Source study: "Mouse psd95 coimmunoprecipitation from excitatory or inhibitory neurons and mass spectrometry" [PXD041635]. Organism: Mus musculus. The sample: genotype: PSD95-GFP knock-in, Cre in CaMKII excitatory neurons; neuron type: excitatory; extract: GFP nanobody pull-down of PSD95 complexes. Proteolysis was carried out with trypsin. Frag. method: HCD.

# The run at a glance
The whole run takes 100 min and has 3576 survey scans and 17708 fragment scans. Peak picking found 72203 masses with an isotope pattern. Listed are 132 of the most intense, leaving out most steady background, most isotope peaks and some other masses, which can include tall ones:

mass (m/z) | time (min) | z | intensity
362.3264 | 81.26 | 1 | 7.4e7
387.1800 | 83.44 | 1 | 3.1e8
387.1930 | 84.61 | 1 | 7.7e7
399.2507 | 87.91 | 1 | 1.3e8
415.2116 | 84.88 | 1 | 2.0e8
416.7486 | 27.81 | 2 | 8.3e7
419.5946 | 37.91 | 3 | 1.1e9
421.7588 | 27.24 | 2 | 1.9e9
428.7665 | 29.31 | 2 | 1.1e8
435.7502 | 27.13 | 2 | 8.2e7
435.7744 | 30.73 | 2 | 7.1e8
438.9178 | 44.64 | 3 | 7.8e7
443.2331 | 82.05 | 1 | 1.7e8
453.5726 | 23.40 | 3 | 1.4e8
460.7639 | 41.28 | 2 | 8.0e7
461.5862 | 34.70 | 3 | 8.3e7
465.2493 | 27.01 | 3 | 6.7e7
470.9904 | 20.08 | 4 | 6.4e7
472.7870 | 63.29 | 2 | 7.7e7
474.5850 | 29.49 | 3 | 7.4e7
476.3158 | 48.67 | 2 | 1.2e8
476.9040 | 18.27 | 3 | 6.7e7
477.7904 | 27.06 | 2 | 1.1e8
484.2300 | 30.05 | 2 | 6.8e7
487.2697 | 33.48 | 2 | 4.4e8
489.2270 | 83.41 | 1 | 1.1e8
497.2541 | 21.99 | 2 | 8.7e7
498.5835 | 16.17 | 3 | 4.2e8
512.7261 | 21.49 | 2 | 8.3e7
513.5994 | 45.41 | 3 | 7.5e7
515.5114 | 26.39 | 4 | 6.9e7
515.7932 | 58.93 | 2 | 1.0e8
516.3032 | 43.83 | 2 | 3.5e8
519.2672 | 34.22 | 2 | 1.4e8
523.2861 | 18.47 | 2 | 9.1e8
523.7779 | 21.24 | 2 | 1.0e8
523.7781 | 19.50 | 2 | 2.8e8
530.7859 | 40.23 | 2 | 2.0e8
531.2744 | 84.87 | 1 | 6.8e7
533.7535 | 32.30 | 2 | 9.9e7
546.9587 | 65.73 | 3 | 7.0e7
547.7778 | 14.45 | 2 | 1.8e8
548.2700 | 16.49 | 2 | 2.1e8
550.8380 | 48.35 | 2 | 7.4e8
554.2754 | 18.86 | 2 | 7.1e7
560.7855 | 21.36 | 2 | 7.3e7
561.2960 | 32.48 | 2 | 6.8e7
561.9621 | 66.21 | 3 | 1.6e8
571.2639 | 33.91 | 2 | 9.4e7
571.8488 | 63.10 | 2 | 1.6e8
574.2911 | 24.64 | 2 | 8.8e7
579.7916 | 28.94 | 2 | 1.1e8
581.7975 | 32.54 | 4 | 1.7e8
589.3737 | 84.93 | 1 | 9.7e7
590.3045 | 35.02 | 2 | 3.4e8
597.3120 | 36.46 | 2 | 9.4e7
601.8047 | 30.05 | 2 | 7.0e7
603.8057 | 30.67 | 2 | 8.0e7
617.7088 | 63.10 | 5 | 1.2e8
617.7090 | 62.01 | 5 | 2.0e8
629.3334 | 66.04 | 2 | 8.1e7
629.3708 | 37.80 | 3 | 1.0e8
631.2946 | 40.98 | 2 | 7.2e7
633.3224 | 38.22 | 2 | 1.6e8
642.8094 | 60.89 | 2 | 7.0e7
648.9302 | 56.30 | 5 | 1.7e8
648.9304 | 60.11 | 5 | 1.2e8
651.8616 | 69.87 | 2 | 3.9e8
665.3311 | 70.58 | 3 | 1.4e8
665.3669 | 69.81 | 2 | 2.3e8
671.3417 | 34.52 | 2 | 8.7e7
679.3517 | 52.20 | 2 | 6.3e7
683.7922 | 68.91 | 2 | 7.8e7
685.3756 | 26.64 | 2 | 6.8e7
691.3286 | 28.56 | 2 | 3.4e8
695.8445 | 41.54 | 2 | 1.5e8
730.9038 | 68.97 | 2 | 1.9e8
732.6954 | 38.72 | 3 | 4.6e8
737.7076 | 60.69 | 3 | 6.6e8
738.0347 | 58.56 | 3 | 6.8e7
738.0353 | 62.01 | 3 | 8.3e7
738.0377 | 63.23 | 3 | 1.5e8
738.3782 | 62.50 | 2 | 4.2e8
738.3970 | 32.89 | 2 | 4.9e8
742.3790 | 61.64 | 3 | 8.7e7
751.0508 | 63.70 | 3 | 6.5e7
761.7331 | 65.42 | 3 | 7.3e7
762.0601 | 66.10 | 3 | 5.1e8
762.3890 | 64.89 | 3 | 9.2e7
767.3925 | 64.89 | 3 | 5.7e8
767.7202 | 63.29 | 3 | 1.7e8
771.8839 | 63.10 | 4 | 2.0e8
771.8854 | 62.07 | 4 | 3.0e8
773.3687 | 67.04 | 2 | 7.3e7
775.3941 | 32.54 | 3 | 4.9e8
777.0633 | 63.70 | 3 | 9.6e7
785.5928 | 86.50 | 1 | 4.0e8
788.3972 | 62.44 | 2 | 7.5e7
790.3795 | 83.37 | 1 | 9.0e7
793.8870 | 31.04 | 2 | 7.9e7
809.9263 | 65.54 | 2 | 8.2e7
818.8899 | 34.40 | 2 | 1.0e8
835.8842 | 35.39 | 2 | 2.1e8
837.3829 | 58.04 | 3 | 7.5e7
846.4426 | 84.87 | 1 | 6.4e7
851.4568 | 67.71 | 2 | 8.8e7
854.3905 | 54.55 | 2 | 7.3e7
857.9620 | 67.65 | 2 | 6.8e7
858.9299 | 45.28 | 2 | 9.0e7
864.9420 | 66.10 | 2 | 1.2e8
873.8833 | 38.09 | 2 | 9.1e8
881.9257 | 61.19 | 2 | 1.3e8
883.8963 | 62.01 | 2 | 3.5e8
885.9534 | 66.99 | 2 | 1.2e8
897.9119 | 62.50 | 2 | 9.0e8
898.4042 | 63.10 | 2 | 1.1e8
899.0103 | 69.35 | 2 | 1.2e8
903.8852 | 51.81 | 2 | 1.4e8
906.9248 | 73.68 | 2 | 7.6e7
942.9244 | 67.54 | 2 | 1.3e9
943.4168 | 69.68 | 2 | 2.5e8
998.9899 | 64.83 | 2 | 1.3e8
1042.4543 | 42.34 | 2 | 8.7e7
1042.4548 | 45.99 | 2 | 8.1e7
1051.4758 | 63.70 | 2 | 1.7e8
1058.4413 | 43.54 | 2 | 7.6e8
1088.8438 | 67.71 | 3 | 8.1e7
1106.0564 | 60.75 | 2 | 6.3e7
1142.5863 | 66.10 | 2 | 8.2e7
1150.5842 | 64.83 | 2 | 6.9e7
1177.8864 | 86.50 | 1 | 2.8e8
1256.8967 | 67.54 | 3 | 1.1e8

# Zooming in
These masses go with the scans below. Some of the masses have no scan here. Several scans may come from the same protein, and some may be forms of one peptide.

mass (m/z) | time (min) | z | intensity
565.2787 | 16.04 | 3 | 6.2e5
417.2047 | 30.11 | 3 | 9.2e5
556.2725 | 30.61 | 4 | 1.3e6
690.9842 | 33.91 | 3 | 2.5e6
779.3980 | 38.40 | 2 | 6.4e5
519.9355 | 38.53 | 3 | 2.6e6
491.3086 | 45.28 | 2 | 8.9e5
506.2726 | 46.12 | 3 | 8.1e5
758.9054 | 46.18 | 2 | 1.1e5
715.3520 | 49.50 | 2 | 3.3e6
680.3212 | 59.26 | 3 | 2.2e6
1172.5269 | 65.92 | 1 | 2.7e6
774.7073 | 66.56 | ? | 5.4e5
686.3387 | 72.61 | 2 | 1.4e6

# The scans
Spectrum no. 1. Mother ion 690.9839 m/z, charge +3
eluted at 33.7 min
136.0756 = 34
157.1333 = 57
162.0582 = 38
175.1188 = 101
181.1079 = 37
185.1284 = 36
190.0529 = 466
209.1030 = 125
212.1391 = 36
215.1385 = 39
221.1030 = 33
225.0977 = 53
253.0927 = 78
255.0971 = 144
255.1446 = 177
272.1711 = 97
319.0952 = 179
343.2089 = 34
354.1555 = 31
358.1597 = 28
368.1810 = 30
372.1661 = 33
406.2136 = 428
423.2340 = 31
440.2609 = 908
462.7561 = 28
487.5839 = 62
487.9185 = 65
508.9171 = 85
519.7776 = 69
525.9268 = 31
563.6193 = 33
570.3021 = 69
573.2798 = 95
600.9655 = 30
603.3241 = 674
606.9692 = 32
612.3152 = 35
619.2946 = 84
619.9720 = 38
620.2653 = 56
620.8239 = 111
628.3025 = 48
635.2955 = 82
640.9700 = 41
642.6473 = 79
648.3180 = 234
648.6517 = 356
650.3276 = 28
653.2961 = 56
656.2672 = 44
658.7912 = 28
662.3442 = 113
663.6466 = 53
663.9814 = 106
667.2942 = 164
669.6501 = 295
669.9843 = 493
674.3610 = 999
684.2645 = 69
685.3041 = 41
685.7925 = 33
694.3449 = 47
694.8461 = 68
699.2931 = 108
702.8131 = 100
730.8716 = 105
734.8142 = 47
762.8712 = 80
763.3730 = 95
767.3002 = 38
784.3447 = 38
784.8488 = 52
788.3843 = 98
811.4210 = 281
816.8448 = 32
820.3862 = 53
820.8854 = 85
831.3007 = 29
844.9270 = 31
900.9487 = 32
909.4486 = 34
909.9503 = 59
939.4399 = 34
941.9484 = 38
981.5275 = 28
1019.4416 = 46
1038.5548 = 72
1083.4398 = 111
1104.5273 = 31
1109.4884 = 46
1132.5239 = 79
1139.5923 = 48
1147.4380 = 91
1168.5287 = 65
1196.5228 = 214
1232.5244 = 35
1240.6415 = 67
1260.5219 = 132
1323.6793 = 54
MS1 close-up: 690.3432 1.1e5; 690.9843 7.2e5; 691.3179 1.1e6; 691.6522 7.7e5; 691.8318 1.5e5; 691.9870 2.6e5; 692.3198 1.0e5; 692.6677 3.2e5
Assigned peaks: 175.1188 (y_1), 272.1711 (y_2), 343.2089 (y_3), 440.2609 (y_4), 603.3241 (y_5), 674.3610 (y_6), 811.4210 (y_7), 406.2136 (y_7++), 462.7561 (y_8++), 981.5275 (y_9), 1038.5548 (y_10), 519.7776 (y_10++), 1139.5923 (y_11), 570.3021 (y_11++), 1240.6415 (y_12), 620.8239 (y_12++), 694.3449 (y_13++), 762.8712 (y_14++), 820.3862 (y_15++), 190.0529 (b_1), 319.0952 (b_2), 684.2645 (b_5), 831.3007 (b_6), 1147.4380 (b_10), 1260.5219 (b_11), 699.2931 (b_12++), 734.8142 (b_13++), 255.1446 (y_2-NH3), 423.2340 (y_4-NH3), 612.3152 (y_12-NH3++), 1323.6793 (y_13-CH4SO), 662.3442 (y_13-CH4SO++), 730.8716 (y_14-CH4SO++), 788.3843 (y_15-CH4SO++), 255.0971 (b_2-CH4SO), 368.1810 (b_3-CH4SO), 620.2653 (b_5-CH4SO), 767.3002 (b_6-CH4SO), 1083.4398 (b_10-CH4SO), 1196.5228 (b_11-CH4SO), 162.0582 (a_1), 656.2672 (a_5), 1232.5244 (a_11), 669.6501 (parent-CH4SO+++), 685.3041 (parent-NH3+++), 181.1079 (internal-HA-CO), 209.1030 (internal-HA), 225.0977 (internal-DH-CO), 253.0927 (internal-DH), 358.1597 (internal-ELD), 372.1661 (internal-HAY), 136.0756 (Imm-Y), 669.9843 (parent-CH4SO+++ isotope), 694.8461 (y_13++ isotope), 763.3730 (y_14++ isotope), 820.8854 (y_15++ isotope)
Rank 1: (ac)-M(ox)ELDHM(ox)TTGGLHAYPAPR, secure
Source protein: Activity-regulated cytoskeleton-associated protein (Arc, Q9WV31)

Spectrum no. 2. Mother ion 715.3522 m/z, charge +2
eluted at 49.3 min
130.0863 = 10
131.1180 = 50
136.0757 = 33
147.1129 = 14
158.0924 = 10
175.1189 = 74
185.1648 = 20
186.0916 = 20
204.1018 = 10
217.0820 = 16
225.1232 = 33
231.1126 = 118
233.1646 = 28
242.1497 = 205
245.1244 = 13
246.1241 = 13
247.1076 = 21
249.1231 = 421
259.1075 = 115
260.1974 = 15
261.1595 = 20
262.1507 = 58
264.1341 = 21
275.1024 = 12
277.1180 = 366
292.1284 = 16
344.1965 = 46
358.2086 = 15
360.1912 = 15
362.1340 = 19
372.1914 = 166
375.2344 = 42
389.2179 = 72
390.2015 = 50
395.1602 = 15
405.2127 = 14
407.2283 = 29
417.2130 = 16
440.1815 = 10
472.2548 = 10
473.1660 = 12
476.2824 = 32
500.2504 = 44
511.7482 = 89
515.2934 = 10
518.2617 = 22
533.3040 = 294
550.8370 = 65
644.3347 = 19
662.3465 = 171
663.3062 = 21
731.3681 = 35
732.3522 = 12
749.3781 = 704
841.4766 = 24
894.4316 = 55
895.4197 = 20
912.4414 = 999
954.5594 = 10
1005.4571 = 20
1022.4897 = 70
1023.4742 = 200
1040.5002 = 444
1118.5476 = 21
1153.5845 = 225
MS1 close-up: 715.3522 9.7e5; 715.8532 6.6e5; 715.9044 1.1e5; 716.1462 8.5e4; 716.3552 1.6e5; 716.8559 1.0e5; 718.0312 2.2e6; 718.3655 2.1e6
Assigned peaks: 175.1189 (y_1), 262.1507 (y_2), 375.2344 (y_3), 476.2824 (y_4), 533.3040 (y_5), 662.3465 (y_6), 749.3781 (y_7), 912.4414 (y_8), 1040.5002 (y_9), 1153.5845 (y_10), 277.1180 (b_2), 390.2015 (b_3), 518.2617 (b_4), 158.0924 (y_1-NH3), 245.1244 (y_2-NH3), 358.2086 (y_3-NH3), 515.2934 (y_5-H2O), 644.3347 (y_6-H2O), 731.3681 (y_7-H2O), 732.3522 (y_7-NH3), 894.4316 (y_8-H2O), 895.4197 (y_8-NH3), 1022.4897 (y_9-H2O), 1023.4742 (y_9-NH3), 511.7482 (y_9-H2O++), 259.1075 (b_2-H2O), 372.1914 (b_3-H2O), 500.2504 (b_4-H2O), 249.1231 (a_2), 217.0820 (internal-SE), 233.1646 (internal-FL-CO), 242.1497 (internal-LQ), 261.1595 (internal-FL), 264.1341 (internal-QY-CO), 292.1284 (internal-QY), 389.2179 (internal-FLQ), 405.2127 (internal-LQY), 136.0757 (Imm-Y)
Rank 1: EFLQYSEGTLSR, secure
Source protein: Activity-regulated cytoskeleton-associated protein (Arc, Q9WV31)

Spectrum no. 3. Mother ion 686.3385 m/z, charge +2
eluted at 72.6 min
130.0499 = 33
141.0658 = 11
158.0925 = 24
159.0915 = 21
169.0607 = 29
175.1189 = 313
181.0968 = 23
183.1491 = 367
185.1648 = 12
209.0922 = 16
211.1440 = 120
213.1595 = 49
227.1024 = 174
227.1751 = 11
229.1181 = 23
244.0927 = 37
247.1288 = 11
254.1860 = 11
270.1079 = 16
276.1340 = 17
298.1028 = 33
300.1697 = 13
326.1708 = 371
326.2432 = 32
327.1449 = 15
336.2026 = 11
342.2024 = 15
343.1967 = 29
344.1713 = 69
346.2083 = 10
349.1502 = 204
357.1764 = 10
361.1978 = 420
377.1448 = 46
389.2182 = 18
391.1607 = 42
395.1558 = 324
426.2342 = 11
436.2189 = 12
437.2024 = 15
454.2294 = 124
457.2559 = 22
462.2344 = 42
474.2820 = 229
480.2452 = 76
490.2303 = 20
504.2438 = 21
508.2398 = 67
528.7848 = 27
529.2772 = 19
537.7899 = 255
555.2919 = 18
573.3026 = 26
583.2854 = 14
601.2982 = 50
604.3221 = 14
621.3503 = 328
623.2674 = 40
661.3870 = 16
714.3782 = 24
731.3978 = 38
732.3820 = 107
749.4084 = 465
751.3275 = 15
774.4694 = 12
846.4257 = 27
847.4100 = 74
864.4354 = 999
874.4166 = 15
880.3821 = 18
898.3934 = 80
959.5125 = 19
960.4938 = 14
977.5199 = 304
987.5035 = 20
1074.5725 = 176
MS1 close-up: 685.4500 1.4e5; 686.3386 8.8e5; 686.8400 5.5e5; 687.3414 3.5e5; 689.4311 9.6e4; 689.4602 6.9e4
Assigned peaks: 175.1189 (y_1), 361.1978 (y_2), 474.2820 (y_3), 621.3503 (y_4), 749.4084 (y_5), 864.4354 (y_6), 977.5199 (y_7), 1074.5725 (y_8), 537.7899 (y_8++), 169.0607 (b_2), 298.1028 (b_3), 395.1558 (b_4), 508.2398 (b_5), 623.2674 (b_6), 751.3275 (b_7), 898.3934 (b_8), 158.0925 (y_1-NH3), 344.1713 (y_2-NH3), 457.2559 (y_3-NH3), 604.3221 (y_4-NH3), 732.3820 (y_5-NH3), 846.4257 (y_6-H2O), 847.4100 (y_6-NH3), 959.5125 (y_7-H2O), 960.4938 (y_7-NH3), 528.7848 (y_8-H2O++), 529.2772 (y_8-NH3++), 377.1448 (b_4-H2O), 490.2303 (b_5-H2O), 880.3821 (b_8-H2O), 141.0658 (a_2), 270.1079 (a_3), 480.2452 (a_5), 183.1491 (internal-PL-CO), 209.0922 (internal-EP-H2O), 211.1440 (internal-PL), 227.1024 (internal-EP), 229.1181 (internal-LD), 244.0927 (internal-DQ), 276.1340 (internal-QF), 300.1697 (internal-LW), 326.1708 (internal-PLD), 357.1764 (internal-LDQ), 389.2182 (internal-QFL), 391.1607 (internal-DQF), 454.2294 (internal-PLDQ), 504.2438 (internal-LDQF), 601.2982 (internal-PLDQF), 714.3782 (internal-PLDQFL), 159.0915 (Imm-W)
Rank 1: (pyro)-QGEPLDQFLWR, secure
Source protein: Activity-regulated cytoskeleton-associated protein (Arc, Q9WV31)

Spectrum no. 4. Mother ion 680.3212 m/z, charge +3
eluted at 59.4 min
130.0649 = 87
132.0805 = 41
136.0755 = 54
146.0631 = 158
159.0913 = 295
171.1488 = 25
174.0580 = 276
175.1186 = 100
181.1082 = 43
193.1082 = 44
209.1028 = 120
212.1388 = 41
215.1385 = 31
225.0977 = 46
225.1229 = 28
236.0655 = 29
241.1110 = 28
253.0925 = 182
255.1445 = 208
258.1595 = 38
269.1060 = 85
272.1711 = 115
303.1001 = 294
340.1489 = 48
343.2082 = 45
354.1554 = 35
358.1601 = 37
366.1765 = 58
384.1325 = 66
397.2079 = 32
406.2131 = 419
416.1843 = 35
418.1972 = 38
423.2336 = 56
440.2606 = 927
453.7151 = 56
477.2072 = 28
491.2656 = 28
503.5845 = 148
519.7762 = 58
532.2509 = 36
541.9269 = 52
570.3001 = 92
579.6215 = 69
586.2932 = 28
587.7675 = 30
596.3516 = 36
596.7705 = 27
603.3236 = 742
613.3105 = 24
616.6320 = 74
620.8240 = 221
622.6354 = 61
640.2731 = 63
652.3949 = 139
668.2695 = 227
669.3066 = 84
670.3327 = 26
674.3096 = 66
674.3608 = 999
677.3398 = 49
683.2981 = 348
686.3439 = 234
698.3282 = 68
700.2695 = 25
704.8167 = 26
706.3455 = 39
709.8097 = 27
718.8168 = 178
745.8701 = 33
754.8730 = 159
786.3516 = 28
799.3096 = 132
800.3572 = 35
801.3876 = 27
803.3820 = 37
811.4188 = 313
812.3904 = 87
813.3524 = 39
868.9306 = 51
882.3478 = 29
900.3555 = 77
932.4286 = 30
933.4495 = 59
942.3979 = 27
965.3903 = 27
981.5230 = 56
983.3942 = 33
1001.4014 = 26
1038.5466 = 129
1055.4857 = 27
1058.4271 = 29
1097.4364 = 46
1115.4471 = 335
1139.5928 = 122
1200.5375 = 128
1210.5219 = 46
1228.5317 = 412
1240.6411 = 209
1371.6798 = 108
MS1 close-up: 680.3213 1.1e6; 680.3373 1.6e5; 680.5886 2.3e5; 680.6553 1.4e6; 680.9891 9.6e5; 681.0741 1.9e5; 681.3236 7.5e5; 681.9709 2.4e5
Relative to scan 1, the neutral mass is about 31.99 Da lighter. The peaks in common include that scan's y_7++, y_9, y_10, y_10++, y_11, y_11++, y_12 and y_12++. Moved by the same mass, divided by the ion's charge: that scan's b_6 to 799.3096, b_10 to 1115.4471, b_11 to 1228.5317, b_12++ to 683.2981, b_13++ to 718.8168.
Assigned peaks: 175.1186 (y_1), 272.1711 (y_2), 343.2082 (y_3), 440.2606 (y_4), 603.3236 (y_5), 674.3608 (y_6), 811.4188 (y_7), 406.2131 (y_7++), 981.5230 (y_9), 491.2656 (y_9++), 1038.5466 (y_10), 519.7762 (y_10++), 1139.5928 (y_11), 570.3001 (y_11++), 1240.6411 (y_12), 620.8240 (y_12++), 1371.6798 (y_13), 686.3439 (y_13++), 754.8730 (y_14++), 812.3904 (y_15++), 541.9269 (y_15+++), 868.9306 (y_16++), 579.6215 (y_16+++), 933.4495 (y_17++), 622.6354 (y_17+++), 174.0580 (b_1), 303.1001 (b_2), 416.1843 (b_3), 668.2695 (b_5), 799.3096 (b_6), 900.3555 (b_7), 1001.4014 (b_8), 1058.4271 (b_9), 1115.4471 (b_10), 1228.5317 (b_11), 683.2981 (b_12++), 718.8168 (b_13++), 255.1445 (y_2-NH3), 423.2336 (y_4-NH3), 586.2932 (y_5-NH3), 677.3398 (y_13-H2O++), 745.8701 (y_14-H2O++), 803.3820 (y_15-H2O++), 882.3478 (b_7-H2O), 983.3942 (b_8-H2O), 1097.4364 (b_10-H2O), 1210.5219 (b_11-H2O), 709.8097 (b_13-H2O++), 146.0631 (a_1), 640.2731 (a_5), 1200.5375 (a_11), 674.3096 (parent-H2O+++), 181.1082 (internal-HA-CO), 209.1028 (internal-HA), 225.0977 (internal-DH-CO), 241.1110 (internal-HM-CO), 253.0925 (internal-DH), 269.1060 (internal-HM), 340.1489 (internal-ELD-H2O), 358.1601 (internal-ELD), 366.1765 (internal-LDH), 384.1325 (internal-DHM), 136.0755 (Imm-Y)
Rank 1: (ac)-MELDHMTTGGLHAYPAPR, secure
Source protein: Activity-regulated cytoskeleton-associated protein (Arc, Q9WV31)

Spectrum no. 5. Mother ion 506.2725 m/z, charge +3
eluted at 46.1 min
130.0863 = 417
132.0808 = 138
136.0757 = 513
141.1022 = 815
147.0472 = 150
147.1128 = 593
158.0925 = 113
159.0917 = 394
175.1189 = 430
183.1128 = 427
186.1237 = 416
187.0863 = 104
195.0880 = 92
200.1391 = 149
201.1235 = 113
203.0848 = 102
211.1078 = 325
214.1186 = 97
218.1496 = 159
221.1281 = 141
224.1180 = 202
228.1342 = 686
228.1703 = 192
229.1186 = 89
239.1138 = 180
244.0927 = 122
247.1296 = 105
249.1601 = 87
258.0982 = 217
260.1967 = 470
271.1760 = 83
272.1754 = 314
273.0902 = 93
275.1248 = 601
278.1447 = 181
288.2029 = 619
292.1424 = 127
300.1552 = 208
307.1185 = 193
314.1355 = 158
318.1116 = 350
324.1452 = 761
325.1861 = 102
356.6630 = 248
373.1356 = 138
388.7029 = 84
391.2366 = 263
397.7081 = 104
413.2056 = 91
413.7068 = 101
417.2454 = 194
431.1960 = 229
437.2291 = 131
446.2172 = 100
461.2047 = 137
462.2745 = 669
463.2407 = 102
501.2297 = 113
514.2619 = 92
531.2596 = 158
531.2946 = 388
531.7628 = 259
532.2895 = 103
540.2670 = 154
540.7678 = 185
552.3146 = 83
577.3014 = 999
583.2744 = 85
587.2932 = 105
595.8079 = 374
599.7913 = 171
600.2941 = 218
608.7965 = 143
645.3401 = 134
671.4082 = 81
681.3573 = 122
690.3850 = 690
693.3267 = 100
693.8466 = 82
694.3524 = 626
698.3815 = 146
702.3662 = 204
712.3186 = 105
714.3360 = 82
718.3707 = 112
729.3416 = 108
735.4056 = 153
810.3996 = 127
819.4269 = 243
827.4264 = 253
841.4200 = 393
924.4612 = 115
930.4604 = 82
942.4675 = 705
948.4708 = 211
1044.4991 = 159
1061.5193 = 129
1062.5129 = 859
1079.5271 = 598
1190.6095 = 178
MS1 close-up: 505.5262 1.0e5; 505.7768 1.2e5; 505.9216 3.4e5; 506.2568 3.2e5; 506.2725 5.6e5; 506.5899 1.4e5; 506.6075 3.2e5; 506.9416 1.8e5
Assigned peaks: 147.1128 (y_1), 577.3014 (y_5), 690.3850 (y_6), 819.4269 (y_7), 948.4708 (y_8), 1062.5129 (y_9), 531.7628 (y_9++), 1190.6095 (y_10), 595.8079 (y_10++), 645.3401 (y_11++), 702.3662 (y_12++), 228.1342 (b_2), 698.3815 (b_6), 827.4264 (b_7), 130.0863 (y_1-NH3), 228.1703 (y_2-H2O), 930.4604 (y_8-H2O), 1044.4991 (y_9-H2O), 587.2932 (y_10-NH3++), 693.8466 (y_12-NH3++), 211.1078 (b_2-NH3), 552.3146 (b_5-NH3), 681.3573 (b_6-NH3), 810.3996 (b_7-NH3), 200.1391 (a_2), 373.1356 (internal-NEE), 431.1960 (internal-EAMV), 501.2297 (internal-KNEE)
Rank 1: INVKNEELEAMVK, secure
Source protein: Myosin regulatory light chain 10 (Myl10, Q62082)

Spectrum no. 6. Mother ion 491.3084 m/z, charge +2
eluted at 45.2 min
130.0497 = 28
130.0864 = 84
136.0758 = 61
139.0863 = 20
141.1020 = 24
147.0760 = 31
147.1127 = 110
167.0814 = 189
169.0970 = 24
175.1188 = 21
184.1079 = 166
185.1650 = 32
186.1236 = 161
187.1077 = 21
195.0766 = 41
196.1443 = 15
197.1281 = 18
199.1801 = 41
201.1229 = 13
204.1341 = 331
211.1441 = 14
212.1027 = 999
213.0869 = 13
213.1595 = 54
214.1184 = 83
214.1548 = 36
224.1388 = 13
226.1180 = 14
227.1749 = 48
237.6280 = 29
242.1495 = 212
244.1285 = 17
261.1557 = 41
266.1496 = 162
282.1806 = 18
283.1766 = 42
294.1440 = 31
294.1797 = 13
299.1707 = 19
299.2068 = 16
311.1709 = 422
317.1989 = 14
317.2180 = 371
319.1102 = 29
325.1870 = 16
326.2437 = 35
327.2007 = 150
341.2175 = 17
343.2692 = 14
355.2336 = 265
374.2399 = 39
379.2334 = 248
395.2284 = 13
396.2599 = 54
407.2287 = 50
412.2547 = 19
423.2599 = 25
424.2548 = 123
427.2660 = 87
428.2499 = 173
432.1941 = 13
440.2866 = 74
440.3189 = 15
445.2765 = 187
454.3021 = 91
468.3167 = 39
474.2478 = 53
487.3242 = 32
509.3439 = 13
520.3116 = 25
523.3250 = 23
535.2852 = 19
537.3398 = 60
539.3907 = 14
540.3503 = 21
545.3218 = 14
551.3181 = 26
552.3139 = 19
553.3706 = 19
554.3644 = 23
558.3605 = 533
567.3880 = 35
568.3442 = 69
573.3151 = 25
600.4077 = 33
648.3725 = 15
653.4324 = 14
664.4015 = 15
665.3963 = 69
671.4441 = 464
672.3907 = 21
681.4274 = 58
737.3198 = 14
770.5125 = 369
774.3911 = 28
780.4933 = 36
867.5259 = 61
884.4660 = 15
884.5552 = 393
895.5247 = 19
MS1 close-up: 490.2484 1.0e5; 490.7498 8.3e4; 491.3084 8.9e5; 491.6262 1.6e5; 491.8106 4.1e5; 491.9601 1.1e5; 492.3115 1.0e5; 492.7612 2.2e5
Assigned peaks: 147.1127 (y_1), 204.1341 (y_2), 317.2180 (y_3), 445.2765 (y_4), 558.3605 (y_5), 671.4441 (y_6), 770.5125 (y_7), 884.5552 (y_8), 212.1027 (b_2), 311.1709 (b_3), 424.2548 (b_4), 537.3398 (b_5), 665.3963 (b_6), 130.0864 (y_1-NH3), 186.1236 (y_2-H2O), 187.1077 (y_2-NH3), 299.2068 (y_3-H2O), 427.2660 (y_4-H2O), 428.2499 (y_4-NH3), 867.5259 (y_8-NH3), 195.0766 (b_2-NH3), 294.1440 (b_3-NH3), 407.2287 (b_4-NH3), 520.3116 (b_5-NH3), 648.3725 (b_6-NH3), 184.1079 (a_2), 283.1766 (a_3), 396.2599 (a_4), 509.3439 (a_5), 185.1650 (internal-VI-CO), 199.1801 (internal-IL-CO), 213.1595 (internal-VI), 214.1184 (internal-NV), 214.1548 (internal-LQ-CO), 227.1749 (internal-IL), 242.1495 (internal-LQ), 299.1707 (internal-QIG), 326.2437 (internal-VIL), 327.2007 (internal-NVI), 355.2336 (internal-ILQ), 412.2547 (internal-LQIG), 440.2866 (internal-NVIL), 454.3021 (internal-VILQ), 468.3167 (internal-ILQI)
Rank 1: PNVILQIGK, secure
Source protein: Activity-regulated cytoskeleton-associated protein (Arc, Q9WV31)

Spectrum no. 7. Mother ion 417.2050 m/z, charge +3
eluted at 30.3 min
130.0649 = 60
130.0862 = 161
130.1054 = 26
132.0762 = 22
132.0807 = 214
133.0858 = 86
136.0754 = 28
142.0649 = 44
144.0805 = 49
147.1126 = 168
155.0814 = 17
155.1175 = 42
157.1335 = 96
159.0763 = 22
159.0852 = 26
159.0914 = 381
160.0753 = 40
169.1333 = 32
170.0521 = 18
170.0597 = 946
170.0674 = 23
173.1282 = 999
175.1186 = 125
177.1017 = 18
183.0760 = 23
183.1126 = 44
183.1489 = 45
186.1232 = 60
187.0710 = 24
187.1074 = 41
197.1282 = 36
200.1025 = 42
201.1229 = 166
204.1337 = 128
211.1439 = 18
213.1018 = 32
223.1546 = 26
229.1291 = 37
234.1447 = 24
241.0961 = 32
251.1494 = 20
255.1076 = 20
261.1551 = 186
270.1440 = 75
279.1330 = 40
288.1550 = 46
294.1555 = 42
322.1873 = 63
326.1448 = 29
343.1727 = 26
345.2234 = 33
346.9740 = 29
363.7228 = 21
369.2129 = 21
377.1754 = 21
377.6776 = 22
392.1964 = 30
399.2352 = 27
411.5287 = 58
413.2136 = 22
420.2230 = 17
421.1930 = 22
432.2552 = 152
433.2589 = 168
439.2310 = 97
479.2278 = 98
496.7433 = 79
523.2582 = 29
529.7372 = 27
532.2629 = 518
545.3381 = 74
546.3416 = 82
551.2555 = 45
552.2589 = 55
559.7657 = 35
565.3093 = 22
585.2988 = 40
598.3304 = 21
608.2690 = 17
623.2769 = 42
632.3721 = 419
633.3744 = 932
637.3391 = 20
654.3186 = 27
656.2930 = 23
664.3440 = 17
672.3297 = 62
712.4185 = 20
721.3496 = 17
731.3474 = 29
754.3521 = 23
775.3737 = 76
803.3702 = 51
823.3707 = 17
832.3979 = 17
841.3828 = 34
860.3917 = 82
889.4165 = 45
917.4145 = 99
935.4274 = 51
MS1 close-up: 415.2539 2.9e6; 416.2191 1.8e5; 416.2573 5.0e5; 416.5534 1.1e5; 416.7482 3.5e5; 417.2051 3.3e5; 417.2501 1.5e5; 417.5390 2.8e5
Assigned peaks: 147.1126 (y_1), 204.1337 (y_2), 261.1551 (y_3), 392.1964 (y_4), 479.2278 (y_5), 608.2690 (y_6), 721.3496 (y_7), 439.2310 (y_8++), 496.7433 (y_9++), 532.2629 (y_10++), 130.0862 (y_1-NH3), 186.1232 (y_2-H2O), 187.1074 (y_2-NH3), 523.2582 (y_10-H2O++), 754.3521 (b_6-NH3), 377.6776 (b_6-NH3++), 841.3828 (b_7-NH3), 421.1930 (b_7-NH3++), 411.5287 (parent-NH3+++), 343.1727 (internal-ADR), 399.2352 (internal-RLE), 159.0914 (Imm-W)
Rank 1: WADRLESMGGK, secure
Source protein: Activity-regulated cytoskeleton-associated protein (Arc, Q9WV31)
Likely co-fragmented peptide: SISISVAR, 2+, precursor 416.75. Ions: 175.1186 (y_1), 201.1229 (b_2), 288.1550 (b_3), 345.2234 (y_3), 432.2552 (y_4), 545.3381 (y_5), 632.3721 (y_6)

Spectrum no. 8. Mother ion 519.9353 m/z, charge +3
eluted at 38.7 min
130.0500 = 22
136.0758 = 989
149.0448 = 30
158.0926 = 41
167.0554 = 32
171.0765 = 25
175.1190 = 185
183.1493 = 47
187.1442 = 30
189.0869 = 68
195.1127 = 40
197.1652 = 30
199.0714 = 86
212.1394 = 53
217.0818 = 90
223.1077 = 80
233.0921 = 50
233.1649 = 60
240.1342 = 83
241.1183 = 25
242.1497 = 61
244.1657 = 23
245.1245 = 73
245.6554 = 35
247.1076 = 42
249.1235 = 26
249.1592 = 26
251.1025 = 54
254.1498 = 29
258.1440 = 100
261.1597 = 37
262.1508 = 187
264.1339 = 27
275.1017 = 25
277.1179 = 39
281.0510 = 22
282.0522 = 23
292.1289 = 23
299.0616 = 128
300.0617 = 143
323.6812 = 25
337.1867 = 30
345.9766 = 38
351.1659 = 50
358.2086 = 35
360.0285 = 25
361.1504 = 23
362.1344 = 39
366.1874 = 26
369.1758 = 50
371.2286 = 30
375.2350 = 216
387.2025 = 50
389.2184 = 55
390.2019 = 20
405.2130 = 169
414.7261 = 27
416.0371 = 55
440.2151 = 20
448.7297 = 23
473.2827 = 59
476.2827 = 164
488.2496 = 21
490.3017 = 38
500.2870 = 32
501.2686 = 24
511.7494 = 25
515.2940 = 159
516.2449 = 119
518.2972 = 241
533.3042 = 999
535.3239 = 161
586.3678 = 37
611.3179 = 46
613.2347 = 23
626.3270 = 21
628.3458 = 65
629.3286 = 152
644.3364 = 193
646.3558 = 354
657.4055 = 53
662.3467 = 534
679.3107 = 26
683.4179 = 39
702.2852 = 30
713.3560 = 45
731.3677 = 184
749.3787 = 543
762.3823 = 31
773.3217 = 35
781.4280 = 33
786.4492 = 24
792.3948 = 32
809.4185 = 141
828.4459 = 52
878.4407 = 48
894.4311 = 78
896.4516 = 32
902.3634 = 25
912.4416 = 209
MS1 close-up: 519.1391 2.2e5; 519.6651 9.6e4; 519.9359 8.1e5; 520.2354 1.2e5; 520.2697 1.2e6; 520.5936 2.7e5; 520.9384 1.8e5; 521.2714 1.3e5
Relative to scan 2, this peptide measures about 128.09 Da heavier. Shared peaks include scan 2's y_1, y_2, y_3, y_4, y_5, y_6, y_7 and y_8. Moved by the same mass: that scan's b_2 to 405.2130 (b_3 here), b_3 to 518.2972 (b_4 here), b_4 to 646.3558 (b_5 here).
Assigned peaks: 175.1190 (y_1), 262.1508 (y_2), 375.2350 (y_3), 476.2827 (y_4), 533.3042 (y_5), 662.3467 (y_6), 749.3787 (y_7), 912.4416 (y_8), 258.1440 (b_2), 405.2130 (b_3), 518.2972 (b_4), 646.3558 (b_5), 323.6812 (b_5++), 809.4185 (b_6), 896.4516 (b_7), 448.7297 (b_7++), 158.0926 (y_1-NH3), 245.1245 (y_2-NH3), 358.2086 (y_3-NH3), 515.2940 (y_5-H2O), 644.3364 (y_6-H2O), 731.3677 (y_7-H2O), 366.1874 (y_7-H2O++), 894.4311 (y_8-H2O), 511.7494 (y_9-H2O++), 240.1342 (b_2-H2O), 241.1183 (b_2-NH3), 387.2025 (b_3-H2O), 500.2870 (b_4-H2O), 501.2686 (b_4-NH3), 628.3458 (b_5-H2O), 629.3286 (b_5-NH3), 792.3948 (b_6-NH3), 878.4407 (b_7-H2O), 440.2151 (b_7-NH3++), 490.3017 (a_4), 781.4280 (a_6), 189.0869 (internal-SE-CO), 199.0714 (internal-SE-H2O), 217.0818 (internal-SE), 223.1077 (internal-YS-CO), 233.0921 (internal-YS-H2O), 233.1649 (internal-FL-CO), 242.1497 (internal-LQ), 249.1235 (internal-EF-CO), 251.1025 (internal-YS), 261.1597 (internal-FL), 264.1339 (internal-QY-CO), 277.1179 (internal-EF), 292.1289 (internal-QY), 389.2184 (internal-FLQ), 390.2019 (internal-EFL), 136.0758 (Imm-Y)
Rank 1: KEFLQYSEGTLSR, secure
Source protein: Activity-regulated cytoskeleton-associated protein (Arc, Q9WV31)

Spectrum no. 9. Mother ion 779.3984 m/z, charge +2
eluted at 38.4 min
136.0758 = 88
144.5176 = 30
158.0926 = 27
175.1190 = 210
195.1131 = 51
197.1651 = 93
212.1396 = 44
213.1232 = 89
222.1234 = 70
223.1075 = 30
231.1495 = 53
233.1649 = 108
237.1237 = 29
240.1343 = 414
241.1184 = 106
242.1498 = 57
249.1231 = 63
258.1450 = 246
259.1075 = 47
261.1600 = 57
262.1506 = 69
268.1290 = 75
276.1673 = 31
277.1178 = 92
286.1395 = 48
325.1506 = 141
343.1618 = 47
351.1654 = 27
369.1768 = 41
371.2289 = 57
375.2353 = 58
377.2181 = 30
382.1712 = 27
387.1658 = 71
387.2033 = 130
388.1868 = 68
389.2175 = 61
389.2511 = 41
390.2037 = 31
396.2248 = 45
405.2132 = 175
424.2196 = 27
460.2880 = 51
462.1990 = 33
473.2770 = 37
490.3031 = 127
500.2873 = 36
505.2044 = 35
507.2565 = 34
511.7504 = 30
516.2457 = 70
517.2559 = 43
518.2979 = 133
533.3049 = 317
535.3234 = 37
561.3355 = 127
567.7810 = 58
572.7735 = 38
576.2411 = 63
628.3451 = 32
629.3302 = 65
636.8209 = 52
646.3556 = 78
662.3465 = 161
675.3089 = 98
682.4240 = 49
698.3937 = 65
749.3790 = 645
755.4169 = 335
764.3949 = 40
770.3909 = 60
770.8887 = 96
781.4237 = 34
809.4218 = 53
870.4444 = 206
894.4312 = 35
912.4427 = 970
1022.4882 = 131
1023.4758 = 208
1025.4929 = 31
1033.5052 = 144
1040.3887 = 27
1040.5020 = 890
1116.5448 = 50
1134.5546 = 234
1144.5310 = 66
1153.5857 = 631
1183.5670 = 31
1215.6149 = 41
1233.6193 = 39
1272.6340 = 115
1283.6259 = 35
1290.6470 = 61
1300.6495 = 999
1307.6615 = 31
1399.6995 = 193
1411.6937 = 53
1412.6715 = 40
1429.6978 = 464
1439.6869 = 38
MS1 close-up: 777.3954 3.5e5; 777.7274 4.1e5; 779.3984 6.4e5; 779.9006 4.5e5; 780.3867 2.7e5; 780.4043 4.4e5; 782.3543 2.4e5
The same neutral mass as scan 8, in a different charge state and at about the same time. Recurring here: scan 8's b_6, y_1, y_2, y_3, y_5, y_6, y_7 and y_8.
Assigned peaks: 175.1190 (y_1), 262.1506 (y_2), 375.2353 (y_3), 533.3049 (y_5), 662.3465 (y_6), 749.3790 (y_7), 912.4427 (y_8), 1040.5020 (y_9), 1153.5857 (y_10), 1300.6495 (y_11), 1429.6978 (y_12), 258.1450 (b_2), 405.2132 (b_3), 518.2979 (b_4), 646.3556 (b_5), 809.4218 (b_6), 1025.4929 (b_8), 1183.5670 (b_10), 158.0926 (y_1-NH3), 894.4312 (y_8-H2O), 1022.4882 (y_9-H2O), 1023.4758 (y_9-NH3), 511.7504 (y_9-H2O++), 1283.6259 (y_11-NH3), 1411.6937 (y_12-H2O), 1412.6715 (y_12-NH3), 240.1343 (b_2-H2O), 241.1184 (b_2-NH3), 387.2033 (b_3-H2O), 388.1868 (b_3-NH3), 500.2873 (b_4-H2O), 628.3451 (b_5-H2O), 629.3302 (b_5-NH3), 377.2181 (a_3), 490.3031 (a_4), 781.4237 (a_6), 770.3909 (parent-H2O++), 770.8887 (parent-NH3++), 233.1649 (internal-FL-CO), 242.1498 (internal-LQ), 249.1231 (internal-EF-CO), 259.1075 (internal-EF-H2O), 261.1600 (internal-FL), 277.1178 (internal-EF), 389.2175 (internal-FLQ), 390.2037 (internal-EFL), 136.0758 (Imm-Y)
Rank 1: KEFLQYSEGTLSR, secure
Source protein: Activity-regulated cytoskeleton-associated protein (Arc, Q9WV31)

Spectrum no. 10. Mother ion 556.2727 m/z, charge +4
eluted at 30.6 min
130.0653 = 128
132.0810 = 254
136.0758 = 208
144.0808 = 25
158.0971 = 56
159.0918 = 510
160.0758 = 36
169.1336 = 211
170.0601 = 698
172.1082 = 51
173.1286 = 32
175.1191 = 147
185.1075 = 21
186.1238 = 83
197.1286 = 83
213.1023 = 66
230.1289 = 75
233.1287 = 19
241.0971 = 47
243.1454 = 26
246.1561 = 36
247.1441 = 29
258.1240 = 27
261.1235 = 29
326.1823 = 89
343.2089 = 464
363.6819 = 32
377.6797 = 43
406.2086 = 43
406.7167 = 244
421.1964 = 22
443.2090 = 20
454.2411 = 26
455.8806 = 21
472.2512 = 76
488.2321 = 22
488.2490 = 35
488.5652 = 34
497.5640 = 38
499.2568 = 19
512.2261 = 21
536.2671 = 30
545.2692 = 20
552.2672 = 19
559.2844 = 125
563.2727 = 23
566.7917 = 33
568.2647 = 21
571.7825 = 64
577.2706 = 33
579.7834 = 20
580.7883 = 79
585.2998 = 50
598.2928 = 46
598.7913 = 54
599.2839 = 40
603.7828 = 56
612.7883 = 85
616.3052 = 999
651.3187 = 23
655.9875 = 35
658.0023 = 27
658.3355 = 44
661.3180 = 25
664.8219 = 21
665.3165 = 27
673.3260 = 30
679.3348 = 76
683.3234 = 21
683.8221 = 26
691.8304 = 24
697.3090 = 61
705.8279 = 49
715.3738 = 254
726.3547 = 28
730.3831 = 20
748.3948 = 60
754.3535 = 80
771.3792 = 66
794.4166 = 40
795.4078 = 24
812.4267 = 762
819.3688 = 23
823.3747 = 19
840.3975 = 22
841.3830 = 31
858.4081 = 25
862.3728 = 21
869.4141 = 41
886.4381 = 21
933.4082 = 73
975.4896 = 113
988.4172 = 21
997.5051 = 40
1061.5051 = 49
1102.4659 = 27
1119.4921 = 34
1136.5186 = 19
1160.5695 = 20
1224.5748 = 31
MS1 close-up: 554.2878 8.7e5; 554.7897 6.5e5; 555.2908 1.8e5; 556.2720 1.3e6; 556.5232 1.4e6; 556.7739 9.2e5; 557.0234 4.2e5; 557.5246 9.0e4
Assigned peaks: 175.1191 (y_1), 246.1561 (y_2), 343.2089 (y_3), 172.1082 (y_3++), 472.2512 (y_4), 559.2844 (y_5), 616.3052 (y_6), 715.3738 (y_7), 812.4267 (y_8), 406.7167 (y_8++), 975.4896 (y_9), 488.2490 (y_9++), 726.3547 (y_14++), 679.3348 (y_19+++), 258.1240 (b_2), 771.3792 (b_6), 858.4081 (b_7), 1119.4921 (b_10), 705.8279 (b_12++), 754.3535 (b_13++), 536.2671 (b_14+++), 683.3234 (b_19+++), 326.1823 (y_3-NH3), 454.2411 (y_4-H2O), 598.2928 (y_6-H2O), 599.2839 (y_6-NH3), 794.4166 (y_8-H2O), 795.4078 (y_8-NH3), 512.2261 (b_4-NH3), 377.6797 (b_6-NH3++), 840.3975 (b_7-H2O), 841.3830 (b_7-NH3), 421.1964 (b_7-NH3++), 988.4172 (b_8-NH3), 1102.4659 (b_10-NH3), 697.3090 (b_12-NH3++), 230.1289 (a_2), 169.1336 (internal-PV-CO), 186.1238 (internal-GK), 197.1286 (internal-PV), 233.1287 (internal-YP-CO), 243.1454 (internal-GGK), 261.1235 (internal-YP), 406.2086 (internal-GGKY), 136.0758 (Imm-Y), 159.0918 (Imm-W)
Rank 1: WADRLESM(ox)GGKYPVGSEPAR, secure
Source protein: Activity-regulated cytoskeleton-associated protein (Arc, Q9WV31)

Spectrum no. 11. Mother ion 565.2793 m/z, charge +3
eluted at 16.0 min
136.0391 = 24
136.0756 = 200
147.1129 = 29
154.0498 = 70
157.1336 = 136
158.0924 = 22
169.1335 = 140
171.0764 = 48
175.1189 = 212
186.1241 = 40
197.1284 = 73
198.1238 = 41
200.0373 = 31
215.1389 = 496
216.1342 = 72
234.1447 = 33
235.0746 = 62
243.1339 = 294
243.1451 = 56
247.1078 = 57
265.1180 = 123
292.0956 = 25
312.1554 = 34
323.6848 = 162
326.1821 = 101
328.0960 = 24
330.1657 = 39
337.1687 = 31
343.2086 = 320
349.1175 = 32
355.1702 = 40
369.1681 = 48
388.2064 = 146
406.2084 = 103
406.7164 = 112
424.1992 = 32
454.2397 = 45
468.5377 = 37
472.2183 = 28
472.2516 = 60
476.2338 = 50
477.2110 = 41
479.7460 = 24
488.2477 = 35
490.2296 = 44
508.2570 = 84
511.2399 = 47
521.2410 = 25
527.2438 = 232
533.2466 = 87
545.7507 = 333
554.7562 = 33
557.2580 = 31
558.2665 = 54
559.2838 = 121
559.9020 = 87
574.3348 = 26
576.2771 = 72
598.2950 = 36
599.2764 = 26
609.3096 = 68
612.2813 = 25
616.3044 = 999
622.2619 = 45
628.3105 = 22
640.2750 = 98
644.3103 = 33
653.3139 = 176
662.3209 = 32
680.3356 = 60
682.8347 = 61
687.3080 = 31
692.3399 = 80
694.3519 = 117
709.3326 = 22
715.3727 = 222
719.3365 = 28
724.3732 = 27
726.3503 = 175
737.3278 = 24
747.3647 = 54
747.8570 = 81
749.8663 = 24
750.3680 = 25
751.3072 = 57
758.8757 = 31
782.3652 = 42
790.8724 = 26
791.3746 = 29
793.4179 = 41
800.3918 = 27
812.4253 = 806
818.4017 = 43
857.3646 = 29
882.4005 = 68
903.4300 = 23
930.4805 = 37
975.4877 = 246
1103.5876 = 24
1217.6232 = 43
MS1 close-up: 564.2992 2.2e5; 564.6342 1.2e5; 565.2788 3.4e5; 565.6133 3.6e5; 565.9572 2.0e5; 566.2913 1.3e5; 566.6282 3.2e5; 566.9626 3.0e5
Compared with scan 10, this peptide measures about 528.25 Da lighter. Recurring here: that scan's y_5, y_6, y_7, y_8, y_8++, y_9, y_9++ and y_14++. Shifted by that mass, divided by the ion's charge: that scan's b_6 to 243.1339 (b_2 here), b_7 to 330.1657 (b_3 here), b_13++ to 490.2296 (b_9++ here).
Assigned peaks: 175.1189 (y_1), 343.2086 (y_3), 472.2516 (y_4), 559.2838 (y_5), 616.3044 (y_6), 715.3727 (y_7), 812.4253 (y_8), 406.7164 (y_8++), 975.4877 (y_9), 488.2477 (y_9++), 1103.5876 (y_10), 1217.6232 (y_12), 682.8347 (y_13++), 726.3503 (y_14++), 790.8724 (y_15++), 243.1339 (b_2), 330.1657 (b_3), 719.3365 (b_7), 882.4005 (b_8), 490.2296 (b_9++), 158.0924 (y_1-NH3), 326.1821 (y_3-NH3), 454.2397 (y_4-H2O), 598.2950 (y_6-H2O), 599.2764 (y_6-NH3), 694.3519 (y_14-CH4SO++), 758.8757 (y_15-CH4SO++), 782.3652 (y_15-NH3++), 312.1554 (b_3-H2O), 527.2438 (b_6-CH4SO), 818.4017 (b_8-CH4SO), 215.1389 (a_2), 169.1335 (internal-PV-CO), 186.1241 (internal-GK), 197.1284 (internal-PV), 235.0746 (internal-SM(ox)), 243.1451 (internal-GGK), 292.0956 (internal-SM(ox)G), 349.1175 (internal-SM(ox)GG), 406.2084 (internal-GGKY), 136.0756 (Imm-Y), 791.3746 (y_15++ isotope)
Rank 1: LESM(ox)GGKYPVGSEPAR, secure
Source protein: Activity-regulated cytoskeleton-associated protein (Arc, Q9WV31)

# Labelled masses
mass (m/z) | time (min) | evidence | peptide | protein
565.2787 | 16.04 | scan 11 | LESM(ox)GGKYPVGSEPAR | Arc
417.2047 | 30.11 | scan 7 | WADRLESMGGK | Arc
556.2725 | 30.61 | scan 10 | WADRLESM(ox)GGKYPVGSEPAR | Arc
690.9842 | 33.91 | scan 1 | (ac)-M(ox)ELDHM(ox)TTGGLHAYPAPR | Arc
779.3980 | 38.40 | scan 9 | KEFLQYSEGTLSR | Arc
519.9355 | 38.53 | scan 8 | KEFLQYSEGTLSR | Arc
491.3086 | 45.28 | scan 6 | PNVILQIGK | Arc
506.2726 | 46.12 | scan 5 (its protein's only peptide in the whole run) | INVKNEELEAMVK | Myl10 (rests on one peptide)
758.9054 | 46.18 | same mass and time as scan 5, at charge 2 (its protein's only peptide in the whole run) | INVKNEELEAMVK | Myl10 (rests on one peptide)
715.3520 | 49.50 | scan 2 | EFLQYSEGTLSR | Arc
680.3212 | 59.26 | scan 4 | (ac)-MELDHMTTGGLHAYPAPR | Arc
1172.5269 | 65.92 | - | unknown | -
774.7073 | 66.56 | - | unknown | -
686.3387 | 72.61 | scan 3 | (pyro)-QGEPLDQFLWR | Arc

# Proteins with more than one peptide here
- Scans 1, 2, 3, 4, 6, 7, 8, 9, 10 and 11: 8 peptides of Activity-regulated cytoskeleton-associated protein (Arc, Q9WV31). These scans cover residues 1-18, 25-33, 126-145, 269-281 and 294-304 of its 396 residues.